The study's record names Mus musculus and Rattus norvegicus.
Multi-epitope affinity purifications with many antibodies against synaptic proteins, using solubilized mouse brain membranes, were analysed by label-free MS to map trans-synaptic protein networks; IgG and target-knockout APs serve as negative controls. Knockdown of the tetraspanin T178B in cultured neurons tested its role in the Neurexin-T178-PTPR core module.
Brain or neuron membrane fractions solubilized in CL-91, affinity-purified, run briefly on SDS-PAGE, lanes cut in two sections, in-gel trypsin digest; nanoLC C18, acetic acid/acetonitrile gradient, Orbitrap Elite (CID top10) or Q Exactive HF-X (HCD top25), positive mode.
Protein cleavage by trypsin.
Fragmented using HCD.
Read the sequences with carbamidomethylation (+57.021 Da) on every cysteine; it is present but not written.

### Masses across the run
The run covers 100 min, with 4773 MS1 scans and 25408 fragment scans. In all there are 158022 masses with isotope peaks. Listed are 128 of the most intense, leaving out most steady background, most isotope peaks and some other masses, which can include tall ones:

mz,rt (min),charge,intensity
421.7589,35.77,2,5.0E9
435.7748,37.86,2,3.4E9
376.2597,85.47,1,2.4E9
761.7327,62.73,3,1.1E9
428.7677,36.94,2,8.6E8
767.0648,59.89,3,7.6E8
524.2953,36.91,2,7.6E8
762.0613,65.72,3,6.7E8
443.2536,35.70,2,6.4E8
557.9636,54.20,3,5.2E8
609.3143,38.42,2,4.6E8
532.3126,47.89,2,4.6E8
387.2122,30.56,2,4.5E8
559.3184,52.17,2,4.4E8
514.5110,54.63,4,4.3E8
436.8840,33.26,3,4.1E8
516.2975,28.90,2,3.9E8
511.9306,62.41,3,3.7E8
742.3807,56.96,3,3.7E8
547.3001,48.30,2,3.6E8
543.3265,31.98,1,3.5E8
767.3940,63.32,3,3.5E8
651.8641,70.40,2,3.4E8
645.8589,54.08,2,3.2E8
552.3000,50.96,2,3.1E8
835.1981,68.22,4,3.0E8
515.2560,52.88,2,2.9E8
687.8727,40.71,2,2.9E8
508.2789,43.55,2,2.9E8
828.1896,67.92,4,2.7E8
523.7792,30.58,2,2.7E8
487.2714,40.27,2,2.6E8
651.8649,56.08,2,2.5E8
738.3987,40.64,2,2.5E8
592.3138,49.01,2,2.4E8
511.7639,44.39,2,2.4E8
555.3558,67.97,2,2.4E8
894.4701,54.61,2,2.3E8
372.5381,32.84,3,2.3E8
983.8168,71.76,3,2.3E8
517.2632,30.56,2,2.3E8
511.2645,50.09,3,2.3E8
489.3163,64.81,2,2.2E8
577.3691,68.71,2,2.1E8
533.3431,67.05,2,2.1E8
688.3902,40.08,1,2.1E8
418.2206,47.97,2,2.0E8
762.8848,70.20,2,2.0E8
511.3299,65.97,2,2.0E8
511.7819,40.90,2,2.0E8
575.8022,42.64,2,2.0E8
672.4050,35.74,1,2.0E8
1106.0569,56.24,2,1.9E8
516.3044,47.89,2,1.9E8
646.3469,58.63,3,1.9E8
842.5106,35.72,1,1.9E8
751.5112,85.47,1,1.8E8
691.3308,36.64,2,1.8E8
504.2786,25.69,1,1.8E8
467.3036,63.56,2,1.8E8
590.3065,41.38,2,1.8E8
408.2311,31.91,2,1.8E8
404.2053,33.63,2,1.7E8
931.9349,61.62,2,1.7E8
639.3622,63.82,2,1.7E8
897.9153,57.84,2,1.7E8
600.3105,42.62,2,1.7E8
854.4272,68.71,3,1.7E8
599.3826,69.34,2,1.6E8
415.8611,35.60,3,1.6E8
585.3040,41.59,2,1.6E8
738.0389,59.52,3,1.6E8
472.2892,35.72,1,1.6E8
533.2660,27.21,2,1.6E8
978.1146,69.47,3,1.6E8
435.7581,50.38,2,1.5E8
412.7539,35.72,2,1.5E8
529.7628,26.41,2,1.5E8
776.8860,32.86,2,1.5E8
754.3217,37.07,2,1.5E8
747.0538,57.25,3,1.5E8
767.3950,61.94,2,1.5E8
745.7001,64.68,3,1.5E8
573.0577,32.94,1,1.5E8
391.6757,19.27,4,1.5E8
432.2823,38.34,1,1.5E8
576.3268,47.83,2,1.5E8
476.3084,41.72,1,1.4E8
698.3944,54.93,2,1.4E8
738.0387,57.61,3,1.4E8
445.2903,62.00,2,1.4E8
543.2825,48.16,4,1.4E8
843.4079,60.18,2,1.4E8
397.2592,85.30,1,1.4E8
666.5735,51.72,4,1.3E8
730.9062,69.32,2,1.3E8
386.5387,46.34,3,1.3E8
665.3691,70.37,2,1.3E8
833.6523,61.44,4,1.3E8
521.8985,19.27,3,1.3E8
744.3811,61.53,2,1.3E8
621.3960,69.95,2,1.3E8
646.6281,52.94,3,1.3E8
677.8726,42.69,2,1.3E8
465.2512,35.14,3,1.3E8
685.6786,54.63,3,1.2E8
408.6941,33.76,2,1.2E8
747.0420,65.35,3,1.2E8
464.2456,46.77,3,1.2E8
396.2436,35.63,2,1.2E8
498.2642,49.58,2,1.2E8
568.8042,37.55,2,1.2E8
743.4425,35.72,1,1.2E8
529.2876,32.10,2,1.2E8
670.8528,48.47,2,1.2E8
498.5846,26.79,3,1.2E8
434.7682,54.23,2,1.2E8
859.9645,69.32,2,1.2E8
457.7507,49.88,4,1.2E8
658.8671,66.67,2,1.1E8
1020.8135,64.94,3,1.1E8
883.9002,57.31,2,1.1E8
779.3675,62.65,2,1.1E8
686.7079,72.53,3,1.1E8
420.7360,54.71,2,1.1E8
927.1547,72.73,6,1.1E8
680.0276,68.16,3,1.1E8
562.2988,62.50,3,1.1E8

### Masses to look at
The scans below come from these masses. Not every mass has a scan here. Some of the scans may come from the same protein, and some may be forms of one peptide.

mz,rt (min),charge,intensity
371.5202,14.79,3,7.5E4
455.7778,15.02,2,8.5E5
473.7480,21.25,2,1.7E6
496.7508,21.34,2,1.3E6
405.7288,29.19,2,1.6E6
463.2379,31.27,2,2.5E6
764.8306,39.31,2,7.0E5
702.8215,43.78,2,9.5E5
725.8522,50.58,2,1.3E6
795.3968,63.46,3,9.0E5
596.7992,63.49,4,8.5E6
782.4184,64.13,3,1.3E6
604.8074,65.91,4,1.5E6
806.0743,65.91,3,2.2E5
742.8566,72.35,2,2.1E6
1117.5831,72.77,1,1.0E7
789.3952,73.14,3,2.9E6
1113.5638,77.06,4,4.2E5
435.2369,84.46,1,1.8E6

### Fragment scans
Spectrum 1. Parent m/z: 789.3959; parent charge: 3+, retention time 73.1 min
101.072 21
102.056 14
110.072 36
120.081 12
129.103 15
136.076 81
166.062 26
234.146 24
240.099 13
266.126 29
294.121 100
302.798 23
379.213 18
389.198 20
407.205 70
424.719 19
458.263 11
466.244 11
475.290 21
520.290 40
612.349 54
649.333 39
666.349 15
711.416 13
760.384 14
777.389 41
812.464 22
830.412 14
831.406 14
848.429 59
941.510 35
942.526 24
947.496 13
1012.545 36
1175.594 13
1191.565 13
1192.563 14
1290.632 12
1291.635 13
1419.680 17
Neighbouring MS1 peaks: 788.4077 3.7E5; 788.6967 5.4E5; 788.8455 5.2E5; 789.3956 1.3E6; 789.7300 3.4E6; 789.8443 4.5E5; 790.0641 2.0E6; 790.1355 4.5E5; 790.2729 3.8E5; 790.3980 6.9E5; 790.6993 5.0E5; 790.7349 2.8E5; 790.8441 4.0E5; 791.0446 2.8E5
Leading candidate: (fo)-HQILEQAVEDYAETVHQLSK
Confidence: probable, 90%
Fragment matches: {"101.07": "Q immonium", "102.06": "E immonium", "110.07": "H immonium", "129.10": "y1-18", "136.08": "Y immonium", "166.06": "b1", "234.15": "y2", "266.13": "a2", "294.12": "b2", "379.21": "a3", "389.20": "b6^2", "407.21": "b3", "424.72": "b7^2", "458.26": "y4-17", "466.24": "int. TVHQ", "475.29": "y4", "520.29": "b4", "612.35": "y5", "649.33": "b5", "711.42": "y6", "777.39": "b6", "812.46": "y7", "830.41": "b7-18", "831.41": "b7-17", "848.43": "b7", "941.51": "y8", "947.50": "b8", "1012.55": "y9", "1191.57": "b10", "1192.56": "b10 isotope", "1290.63": "y11", "1291.64": "y11 isotope", "1419.68": "y12"}

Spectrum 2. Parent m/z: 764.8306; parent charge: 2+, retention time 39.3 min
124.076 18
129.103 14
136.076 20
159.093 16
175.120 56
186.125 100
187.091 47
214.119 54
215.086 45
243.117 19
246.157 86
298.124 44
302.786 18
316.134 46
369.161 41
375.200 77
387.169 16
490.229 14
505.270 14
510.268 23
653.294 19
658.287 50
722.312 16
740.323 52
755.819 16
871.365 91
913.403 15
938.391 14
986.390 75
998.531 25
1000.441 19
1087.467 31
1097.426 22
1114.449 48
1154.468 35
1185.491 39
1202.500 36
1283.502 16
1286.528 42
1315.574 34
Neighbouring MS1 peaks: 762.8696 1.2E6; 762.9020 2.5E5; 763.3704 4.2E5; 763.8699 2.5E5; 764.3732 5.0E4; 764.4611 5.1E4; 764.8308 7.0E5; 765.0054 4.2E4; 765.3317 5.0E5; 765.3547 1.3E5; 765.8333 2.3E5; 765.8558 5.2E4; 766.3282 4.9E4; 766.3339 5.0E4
Leading candidate: not identified

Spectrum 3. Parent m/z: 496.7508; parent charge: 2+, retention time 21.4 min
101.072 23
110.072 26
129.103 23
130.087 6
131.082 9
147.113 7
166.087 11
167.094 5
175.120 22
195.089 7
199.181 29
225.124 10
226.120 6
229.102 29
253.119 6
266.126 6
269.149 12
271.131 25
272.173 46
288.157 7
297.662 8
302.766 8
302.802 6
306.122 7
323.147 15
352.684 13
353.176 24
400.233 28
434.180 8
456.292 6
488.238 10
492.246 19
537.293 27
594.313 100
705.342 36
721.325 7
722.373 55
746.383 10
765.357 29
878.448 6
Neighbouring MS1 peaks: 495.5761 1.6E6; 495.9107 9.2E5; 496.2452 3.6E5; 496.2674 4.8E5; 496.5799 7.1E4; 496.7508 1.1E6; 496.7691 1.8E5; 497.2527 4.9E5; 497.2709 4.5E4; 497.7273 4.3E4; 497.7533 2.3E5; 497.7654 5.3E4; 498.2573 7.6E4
Leading candidate: (fo)-EIQGHQPR
Confidence: likely, 80%
Runners-up: other - unlikely, 20%
Fragment matches: {"101.07": "Q immonium", "110.07": "H immonium", "167.09": "int. GH-28", "175.12": "y1", "195.09": "int. GH", "226.12": "int. QP", "253.12": "b2-18", "266.13": "int. HQ", "269.15": "y4^2", "271.13": "b2", "272.17": "y2", "297.66": "y5^2", "323.15": "int. QGH", "353.18": "y6-17^2", "400.23": "y3", "488.24": "p-17^2", "537.29": "y4", "594.31": "y5", "705.34": "y6-17", "721.33": "b6", "722.37": "y6"}

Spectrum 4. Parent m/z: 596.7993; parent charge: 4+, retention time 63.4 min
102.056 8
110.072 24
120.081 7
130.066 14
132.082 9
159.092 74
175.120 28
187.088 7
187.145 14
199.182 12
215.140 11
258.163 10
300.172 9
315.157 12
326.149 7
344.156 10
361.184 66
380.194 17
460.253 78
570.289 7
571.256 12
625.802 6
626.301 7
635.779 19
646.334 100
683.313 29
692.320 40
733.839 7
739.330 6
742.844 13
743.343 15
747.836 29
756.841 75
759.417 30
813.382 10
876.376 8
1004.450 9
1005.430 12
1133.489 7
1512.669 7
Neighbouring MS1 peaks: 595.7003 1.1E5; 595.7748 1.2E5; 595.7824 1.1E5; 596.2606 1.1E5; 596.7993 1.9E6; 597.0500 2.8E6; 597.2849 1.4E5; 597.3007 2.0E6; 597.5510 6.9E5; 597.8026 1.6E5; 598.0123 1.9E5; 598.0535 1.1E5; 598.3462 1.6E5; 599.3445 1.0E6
Leading candidate: EIHQFNRDVEDEILWVGER
Confidence: confident, 99%
Fragment matches: {"102.06": "a1", "110.07": "H immonium", "120.08": "F immonium", "159.09": "W immonium", "175.12": "y1", "215.14": "a2", "300.17": "int. LW", "315.16": "y5-17^2", "344.16": "y3-17", "361.18": "y3", "380.19": "b3", "460.25": "y4", "570.29": "b9^2", "625.80": "b10-18^2", "626.30": "b10-18^2 isotope", "646.33": "y5", "683.31": "b11-18^2", "692.32": "b11^2", "747.84": "b12-18^2", "756.84": "b12^2", "759.42": "y6", "813.38": "b13^2", "1512.67": "b12"}

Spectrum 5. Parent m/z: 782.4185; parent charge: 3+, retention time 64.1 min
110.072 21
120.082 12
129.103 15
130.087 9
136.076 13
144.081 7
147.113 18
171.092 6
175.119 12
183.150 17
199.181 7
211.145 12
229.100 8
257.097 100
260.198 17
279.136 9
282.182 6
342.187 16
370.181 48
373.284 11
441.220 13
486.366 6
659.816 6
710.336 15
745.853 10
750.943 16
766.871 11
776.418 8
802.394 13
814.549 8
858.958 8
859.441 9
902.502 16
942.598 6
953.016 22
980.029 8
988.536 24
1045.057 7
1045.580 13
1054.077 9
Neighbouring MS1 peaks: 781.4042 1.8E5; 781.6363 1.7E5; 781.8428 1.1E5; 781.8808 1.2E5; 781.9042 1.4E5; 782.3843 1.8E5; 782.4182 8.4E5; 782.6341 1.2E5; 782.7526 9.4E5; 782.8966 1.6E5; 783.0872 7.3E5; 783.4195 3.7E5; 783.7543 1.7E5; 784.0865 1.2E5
Leading candidate: (fo)-MPLATSTDHGHNLQTVQLLIK
Confidence: probable, 90%
Fragment matches: {"110.07": "H immonium", "129.10": "y1-18", "130.09": "y1-17", "147.11": "y1", "183.15": "int. PL-28", "211.15": "int. PL", "229.10": "a2", "257.10": "b2", "260.20": "y2", "282.18": "int. PLA", "342.19": "a3", "370.18": "b3", "373.28": "y3", "441.22": "b4", "486.37": "y4", "750.94": "y13^2", "776.42": "p-18^3", "814.55": "y7", "902.50": "y16^2", "942.60": "y8", "953.02": "y17^2", "980.03": "y18-17^2", "988.54": "y18^2"}

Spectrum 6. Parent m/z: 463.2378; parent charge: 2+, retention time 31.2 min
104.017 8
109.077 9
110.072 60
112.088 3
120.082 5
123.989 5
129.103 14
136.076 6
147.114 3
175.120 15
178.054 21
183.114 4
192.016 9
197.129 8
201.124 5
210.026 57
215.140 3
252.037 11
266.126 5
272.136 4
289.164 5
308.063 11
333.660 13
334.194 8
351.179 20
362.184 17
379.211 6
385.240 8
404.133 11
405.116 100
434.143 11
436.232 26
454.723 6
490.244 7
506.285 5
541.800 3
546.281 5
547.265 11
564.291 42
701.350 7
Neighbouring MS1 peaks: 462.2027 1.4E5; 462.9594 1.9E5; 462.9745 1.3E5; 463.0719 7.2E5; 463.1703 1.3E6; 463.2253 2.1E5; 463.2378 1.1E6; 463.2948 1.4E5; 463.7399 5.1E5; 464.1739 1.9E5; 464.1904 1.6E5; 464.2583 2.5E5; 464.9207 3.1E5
Leading candidate: (pyro)-EIHQFNR
Confidence: likely, 75%
Runners-up: other - unlikely, 25%
Fragment matches: {"110.07": "H immonium", "112.09": "R-17 immonium", "120.08": "F immonium", "175.12": "y1", "197.13": "a2", "266.13": "int. HQ", "272.14": "y2-17", "289.16": "y2", "351.18": "y5^2", "362.18": "b3", "379.21": "int. IHQ", "436.23": "y3", "454.72": "p-17^2", "490.24": "b4", "546.28": "y4-18", "547.27": "y4-17", "564.29": "y4", "701.35": "y5"}

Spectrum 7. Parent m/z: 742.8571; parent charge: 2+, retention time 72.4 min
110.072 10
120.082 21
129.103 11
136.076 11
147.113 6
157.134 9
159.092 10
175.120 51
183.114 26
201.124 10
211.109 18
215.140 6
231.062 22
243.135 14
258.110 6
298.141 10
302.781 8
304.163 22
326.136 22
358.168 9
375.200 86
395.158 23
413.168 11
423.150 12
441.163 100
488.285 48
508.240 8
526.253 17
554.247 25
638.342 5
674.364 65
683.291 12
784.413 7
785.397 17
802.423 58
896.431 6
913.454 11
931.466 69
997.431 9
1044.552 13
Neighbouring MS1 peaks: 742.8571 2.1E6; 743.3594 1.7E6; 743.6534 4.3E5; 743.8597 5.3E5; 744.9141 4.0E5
Leading candidate: (pyro)-EVDDLEQWIAER
Confidence: likely, 75%
Runners-up: other - unlikely, 25%
Fragment matches: {"159.09": "W immonium", "175.12": "y1", "183.11": "a2", "211.11": "b2", "215.14": "int. LE-28", "231.06": "int. DD", "243.14": "int. LE", "258.11": "int. EQ", "298.14": "a3", "304.16": "y2", "326.14": "b3", "375.20": "y3", "413.17": "a4", "423.15": "b4-18", "441.16": "b4", "488.29": "y4", "526.25": "a5", "554.25": "b5", "674.36": "y5", "683.29": "b6", "784.41": "y6-18", "785.40": "y6-17", "802.42": "y6", "913.45": "y7-18", "931.47": "y7", "997.43": "b8", "1044.55": "y8"}

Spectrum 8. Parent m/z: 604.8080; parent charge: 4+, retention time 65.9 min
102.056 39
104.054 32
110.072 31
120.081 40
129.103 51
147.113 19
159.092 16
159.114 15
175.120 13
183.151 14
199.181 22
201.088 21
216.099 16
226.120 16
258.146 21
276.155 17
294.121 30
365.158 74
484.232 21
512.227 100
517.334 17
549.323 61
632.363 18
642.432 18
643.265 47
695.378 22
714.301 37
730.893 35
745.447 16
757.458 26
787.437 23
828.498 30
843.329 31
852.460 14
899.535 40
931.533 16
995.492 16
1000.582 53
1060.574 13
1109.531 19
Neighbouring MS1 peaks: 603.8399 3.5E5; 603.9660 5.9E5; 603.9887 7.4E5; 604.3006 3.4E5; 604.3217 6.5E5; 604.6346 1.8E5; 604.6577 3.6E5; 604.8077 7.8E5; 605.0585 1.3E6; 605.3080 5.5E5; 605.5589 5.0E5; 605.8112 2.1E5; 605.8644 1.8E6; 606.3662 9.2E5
Leading candidate: (fo)-HQAFMAELASNKEWLDKIEK
Confidence: probable, 90%
Fragment matches: {"102.06": "E immonium", "104.05": "M immonium", "110.07": "H immonium", "120.08": "F immonium", "129.10": "y1-18", "147.11": "y1", "159.09": "W immonium", "201.09": "int. AE", "258.15": "y2-18", "276.16": "y2", "294.12": "b2", "365.16": "b3", "484.23": "a4", "512.23": "b4", "517.33": "y4", "632.36": "y5", "643.27": "b5", "695.38": "y11^2", "714.30": "b6", "730.89": "y12^2", "745.45": "y6", "787.44": "y13^2", "931.53": "y7", "1060.57": "y8"}

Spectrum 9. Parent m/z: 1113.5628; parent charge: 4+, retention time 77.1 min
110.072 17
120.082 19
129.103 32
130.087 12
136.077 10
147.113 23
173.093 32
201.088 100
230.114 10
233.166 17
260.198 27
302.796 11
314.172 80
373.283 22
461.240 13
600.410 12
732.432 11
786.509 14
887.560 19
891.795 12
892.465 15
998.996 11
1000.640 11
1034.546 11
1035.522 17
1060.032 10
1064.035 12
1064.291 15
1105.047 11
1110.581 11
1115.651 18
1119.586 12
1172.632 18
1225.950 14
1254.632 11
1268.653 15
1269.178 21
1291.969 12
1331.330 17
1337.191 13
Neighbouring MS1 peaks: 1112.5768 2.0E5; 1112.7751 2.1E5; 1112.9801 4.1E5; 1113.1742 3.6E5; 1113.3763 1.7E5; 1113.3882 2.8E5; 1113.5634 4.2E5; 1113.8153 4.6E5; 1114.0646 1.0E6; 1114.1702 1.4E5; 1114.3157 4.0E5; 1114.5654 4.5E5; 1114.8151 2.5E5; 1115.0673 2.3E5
Leading candidate: AELFTQSCADLDKWLHGLESQIQSDDYGKDLTSVNILLK
Confidence: probable, 90%
Fragment matches: {"110.07": "H immonium", "120.08": "F immonium", "129.10": "y1-18", "130.09": "y1-17", "136.08": "Y immonium", "147.11": "y1", "173.09": "a2", "201.09": "b2", "230.11": "int. TQ", "260.20": "y2", "314.17": "b3", "373.28": "y3", "461.24": "b4", "600.41": "y5", "732.43": "y13^2", "786.51": "y7", "887.56": "y8", "891.80": "y24^3", "1000.64": "y9", "1110.58": "y20-17^2", "1254.63": "y33^3", "1268.65": "y23^2", "1337.19": "y24^2"}

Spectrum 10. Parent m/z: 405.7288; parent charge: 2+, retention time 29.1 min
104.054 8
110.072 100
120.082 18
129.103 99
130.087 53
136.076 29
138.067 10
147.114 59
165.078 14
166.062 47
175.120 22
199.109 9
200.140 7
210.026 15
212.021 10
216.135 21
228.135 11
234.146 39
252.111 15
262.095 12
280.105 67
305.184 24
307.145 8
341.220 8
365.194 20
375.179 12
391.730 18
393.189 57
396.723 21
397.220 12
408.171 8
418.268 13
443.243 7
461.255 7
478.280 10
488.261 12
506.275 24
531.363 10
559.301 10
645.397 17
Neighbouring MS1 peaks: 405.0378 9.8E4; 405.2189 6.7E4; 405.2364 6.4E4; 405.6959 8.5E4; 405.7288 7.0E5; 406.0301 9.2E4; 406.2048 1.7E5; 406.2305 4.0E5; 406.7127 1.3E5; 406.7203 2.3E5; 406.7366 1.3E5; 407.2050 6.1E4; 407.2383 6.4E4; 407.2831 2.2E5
Leading candidate: (fo)-HNLLASK
Confidence: probable, 90%
Fragment matches: {"110.07": "H immonium", "129.10": "y1-18", "130.09": "y1-17", "138.07": "a1", "147.11": "y1", "166.06": "b1", "200.14": "int. NL-28", "216.14": "y2-18", "228.14": "int. NL", "234.15": "y2", "252.11": "a2", "262.10": "b2-18", "280.11": "b2", "305.18": "y3", "341.22": "int. NLL", "365.19": "a3", "375.18": "b3-18", "393.19": "b3", "396.72": "p-18^2", "397.22": "p-17^2", "418.27": "y4", "478.28": "a4", "488.26": "b4-18", "506.28": "b4", "559.30": "b5-18", "645.40": "y6"}

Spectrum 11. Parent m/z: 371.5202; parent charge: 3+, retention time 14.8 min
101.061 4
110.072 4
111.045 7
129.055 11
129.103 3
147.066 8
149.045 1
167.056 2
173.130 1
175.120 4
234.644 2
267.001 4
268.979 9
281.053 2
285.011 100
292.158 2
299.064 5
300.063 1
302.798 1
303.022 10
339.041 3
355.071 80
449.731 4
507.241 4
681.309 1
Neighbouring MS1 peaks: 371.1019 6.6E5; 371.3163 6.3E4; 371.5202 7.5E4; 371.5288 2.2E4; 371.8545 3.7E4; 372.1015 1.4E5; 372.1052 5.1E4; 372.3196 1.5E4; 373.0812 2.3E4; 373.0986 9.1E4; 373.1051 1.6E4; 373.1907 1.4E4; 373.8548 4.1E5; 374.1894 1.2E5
Leading candidate: VDSIDDRHR
Confidence: probable, 85%
Runners-up: other - unlikely, 15%
Fragment matches: {"110.07": "H immonium", "175.12": "y1", "234.64": "y3^2", "292.16": "y4^2", "449.73": "y7^2", "507.24": "y8^2", "681.31": "y5-17"}

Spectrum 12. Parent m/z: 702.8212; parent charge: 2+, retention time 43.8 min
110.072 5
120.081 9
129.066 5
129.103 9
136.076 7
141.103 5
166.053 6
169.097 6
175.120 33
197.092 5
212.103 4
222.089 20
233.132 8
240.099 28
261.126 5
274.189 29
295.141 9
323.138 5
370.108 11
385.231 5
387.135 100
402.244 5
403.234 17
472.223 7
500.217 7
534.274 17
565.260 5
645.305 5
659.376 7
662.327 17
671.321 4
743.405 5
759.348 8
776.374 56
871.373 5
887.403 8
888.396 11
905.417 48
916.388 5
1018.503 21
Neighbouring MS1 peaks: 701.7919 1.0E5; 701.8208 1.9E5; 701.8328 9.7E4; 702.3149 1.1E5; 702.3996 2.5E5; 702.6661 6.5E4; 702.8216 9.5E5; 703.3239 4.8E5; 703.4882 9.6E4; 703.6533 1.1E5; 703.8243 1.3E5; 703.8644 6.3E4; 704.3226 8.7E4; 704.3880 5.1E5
Leading candidate: (pyro)-QQM(ox)LENQMEVR
Confidence: confident, 99%
Fragment matches: {"175.12": "y1", "212.10": "a2", "222.09": "b2-18", "233.13": "int. M(ox)L-28", "240.10": "b2", "261.13": "int. M(ox)L", "274.19": "y2", "323.14": "b3-64", "370.11": "b3-17", "387.14": "b3", "403.23": "y3", "472.22": "a4", "500.22": "b4", "534.27": "y4", "565.26": "b5-64", "645.31": "y5-17", "662.33": "y5", "759.35": "y6-17", "776.37": "y6", "871.37": "b7", "887.40": "y7-18", "888.40": "y7-17", "905.42": "y7", "1018.50": "y8"}

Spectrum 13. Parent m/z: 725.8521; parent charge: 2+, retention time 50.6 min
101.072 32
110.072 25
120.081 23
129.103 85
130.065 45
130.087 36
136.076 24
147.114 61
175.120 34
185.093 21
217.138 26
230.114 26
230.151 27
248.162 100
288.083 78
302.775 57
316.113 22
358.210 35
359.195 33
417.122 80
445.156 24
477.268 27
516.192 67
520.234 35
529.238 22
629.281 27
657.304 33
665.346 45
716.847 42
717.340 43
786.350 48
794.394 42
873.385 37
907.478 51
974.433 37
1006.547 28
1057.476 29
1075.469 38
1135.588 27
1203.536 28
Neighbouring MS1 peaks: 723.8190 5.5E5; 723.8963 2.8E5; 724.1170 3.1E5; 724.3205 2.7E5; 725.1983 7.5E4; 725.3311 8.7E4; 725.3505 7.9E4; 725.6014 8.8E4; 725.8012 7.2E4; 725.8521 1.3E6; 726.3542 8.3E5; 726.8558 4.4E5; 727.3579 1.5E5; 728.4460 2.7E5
Leading candidate: unassigned

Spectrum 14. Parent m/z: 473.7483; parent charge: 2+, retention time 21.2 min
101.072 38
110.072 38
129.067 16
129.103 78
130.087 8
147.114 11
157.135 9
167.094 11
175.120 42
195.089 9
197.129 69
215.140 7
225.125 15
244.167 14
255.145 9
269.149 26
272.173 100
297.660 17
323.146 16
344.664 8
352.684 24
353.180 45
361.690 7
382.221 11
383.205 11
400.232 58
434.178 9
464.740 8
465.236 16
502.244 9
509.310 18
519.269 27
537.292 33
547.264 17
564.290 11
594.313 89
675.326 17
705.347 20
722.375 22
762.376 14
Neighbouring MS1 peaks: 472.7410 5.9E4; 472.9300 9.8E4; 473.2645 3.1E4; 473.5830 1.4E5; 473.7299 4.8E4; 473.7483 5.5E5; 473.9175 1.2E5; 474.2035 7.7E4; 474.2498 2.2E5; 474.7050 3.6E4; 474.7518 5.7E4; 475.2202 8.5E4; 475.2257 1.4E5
Leading candidate: (pyro)-EIQGHQPR
Confidence: likely, 75%
Runners-up: other - unlikely, 25%
Fragment matches: {"101.07": "Q immonium", "110.07": "H immonium", "167.09": "int. GH-28", "175.12": "y1", "195.09": "int. GH", "197.13": "a2", "225.13": "b2", "255.15": "y2-17", "269.15": "y4^2", "272.17": "y2", "297.66": "y5^2", "323.15": "int. QGH", "353.18": "b3", "361.69": "y6^2", "382.22": "y3-18", "383.21": "y3-17", "400.23": "y3", "464.74": "p-18^2", "465.24": "p-17^2", "519.27": "a5", "537.29": "y4", "547.26": "b5", "594.31": "y5", "675.33": "b6", "705.35": "y6-17", "722.38": "y6"}

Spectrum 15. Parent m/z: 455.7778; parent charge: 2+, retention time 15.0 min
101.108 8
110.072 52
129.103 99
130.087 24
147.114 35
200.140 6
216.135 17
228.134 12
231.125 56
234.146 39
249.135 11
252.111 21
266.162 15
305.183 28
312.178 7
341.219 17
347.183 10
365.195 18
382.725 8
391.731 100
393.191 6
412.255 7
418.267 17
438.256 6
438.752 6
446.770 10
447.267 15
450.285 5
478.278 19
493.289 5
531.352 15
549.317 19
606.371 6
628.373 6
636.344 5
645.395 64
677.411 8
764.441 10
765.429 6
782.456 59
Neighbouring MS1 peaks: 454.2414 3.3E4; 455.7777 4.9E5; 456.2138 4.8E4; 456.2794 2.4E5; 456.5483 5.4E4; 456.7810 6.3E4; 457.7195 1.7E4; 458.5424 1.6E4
Relative to scan 10, this peptide measures about 100.10 Da heavier. Shared peaks include that scan's y1, y2, y3, y4 and y6. Shifted by that mass: scan 10's b1 to 266.16 (b2 here), b3 to 493.29 (b4 here), b4 to 606.37 (b5 here).
Leading candidate: KHNLLASK
Confidence: confident, 99%
Fragment matches: {"101.11": "a1", "110.07": "H immonium", "129.10": "y1-18", "130.09": "y1-17", "147.11": "y1", "200.14": "int. NL-28", "216.14": "y2-18", "228.13": "int. NL", "234.15": "y2", "249.14": "b2-17", "252.11": "int. HN", "266.16": "b2", "305.18": "y3", "341.22": "int. NLL", "365.20": "int. HNL", "382.73": "b7^2", "391.73": "y7^2", "412.26": "int. NLLA", "418.27": "y4", "446.77": "p-18^2", "447.27": "p-17^2", "478.28": "int. HNLL", "493.29": "b4", "531.35": "y5", "606.37": "b5", "628.37": "y6-17", "645.40": "y6", "677.41": "b6", "764.44": "b7", "765.43": "y7-17", "782.46": "y7"}

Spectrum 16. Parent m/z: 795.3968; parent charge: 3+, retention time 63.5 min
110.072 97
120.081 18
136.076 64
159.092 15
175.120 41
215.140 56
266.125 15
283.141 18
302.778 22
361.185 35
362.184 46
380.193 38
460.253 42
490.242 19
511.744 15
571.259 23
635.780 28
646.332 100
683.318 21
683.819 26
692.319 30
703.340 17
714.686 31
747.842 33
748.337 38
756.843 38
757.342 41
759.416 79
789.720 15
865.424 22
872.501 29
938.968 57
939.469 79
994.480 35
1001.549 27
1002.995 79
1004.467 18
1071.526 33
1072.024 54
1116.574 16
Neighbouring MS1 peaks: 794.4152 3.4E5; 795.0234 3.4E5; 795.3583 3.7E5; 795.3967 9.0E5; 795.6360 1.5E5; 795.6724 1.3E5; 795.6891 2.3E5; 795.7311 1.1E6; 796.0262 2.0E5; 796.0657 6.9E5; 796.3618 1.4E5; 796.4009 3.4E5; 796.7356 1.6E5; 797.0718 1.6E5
The same neutral mass as scan 4, at another charge and at about the same time. Shared peaks include that scan's b3, b11^2, b12^2, y1, y3, y4, y5 and y6.
Leading candidate: EIHQFNRDVEDEILWVGER
Confidence: confident, 99%
Fragment matches: {"110.07": "H immonium", "120.08": "F immonium", "159.09": "W immonium", "175.12": "y1", "215.14": "a2", "266.13": "int. HQ", "361.19": "y3", "362.18": "b3-18", "380.19": "b3", "460.25": "y4", "490.24": "b4-18", "511.74": "b8-18^2", "646.33": "y5", "683.32": "b11-18^2", "683.82": "b11-18^2 isotope", "692.32": "b11^2", "714.69": "y17^3", "747.84": "b12-18^2", "756.84": "b12^2", "757.34": "b12^2 isotope", "759.42": "y6", "789.72": "p-17^3", "865.42": "y14^2", "872.50": "y7", "938.97": "y15^2", "939.47": "y15^2 isotope", "994.48": "y16-17^2", "1001.55": "y8", "1003.00": "y16^2", "1071.53": "y17^2", "1072.02": "y17^2 isotope", "1116.57": "y9"}

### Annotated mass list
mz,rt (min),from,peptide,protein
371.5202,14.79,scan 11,VDSIDDRHR,Sptbn1
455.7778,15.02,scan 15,KHNLLASK,Sptbn1
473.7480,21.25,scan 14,(pyro)-EIQGHQPR (uncertain),"Sptbn1, if the peptide is right"
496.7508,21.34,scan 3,(fo)-EIQGHQPR (uncertain),"Sptbn1, if the peptide is right"
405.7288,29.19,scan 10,(fo)-HNLLASK,Sptbn1
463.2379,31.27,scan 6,(pyro)-EIHQFNR (uncertain),"Sptbn1, if the peptide is right"
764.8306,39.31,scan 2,unknown,-
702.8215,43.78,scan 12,(pyro)-QQM(ox)LENQMEVR,Sptbn1
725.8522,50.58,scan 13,unknown,-
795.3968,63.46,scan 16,EIHQFNRDVEDEILWVGER,Sptbn1
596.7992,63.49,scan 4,EIHQFNRDVEDEILWVGER,Sptbn1
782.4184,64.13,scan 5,(fo)-MPLATSTDHGHNLQTVQLLIK,Sptbn1
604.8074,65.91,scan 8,(fo)-HQAFMAELASNKEWLDKIEK,Sptbn1
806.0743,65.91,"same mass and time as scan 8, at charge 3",(fo)-HQAFMAELASNKEWLDKIEK,Sptbn1
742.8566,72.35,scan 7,(pyro)-EVDDLEQWIAER (uncertain),"Sptbn1, if the peptide is right"
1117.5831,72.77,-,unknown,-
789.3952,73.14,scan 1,(fo)-HQILEQAVEDYAETVHQLSK,Sptbn1
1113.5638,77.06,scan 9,AELFTQSCADLDKWLHGLESQIQSDDYGKDLTSVNILLK,Sptbn1
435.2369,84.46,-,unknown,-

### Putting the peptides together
- Scans 1, 4, 5, 8, 9, 10, 11, 12, 15 and 16: 9 peptides of Spectrin beta chain, non-erythrocytic 1 (Sptbn1, Q62261, Mus musculus). These scans cover residues 1250-1258, 1316-1335, 1382-1420, 1422-1432, 1478-1525 and 1634-1653 of its 2363 residues. Scans 3, 6, 7 and 14 may belong here too.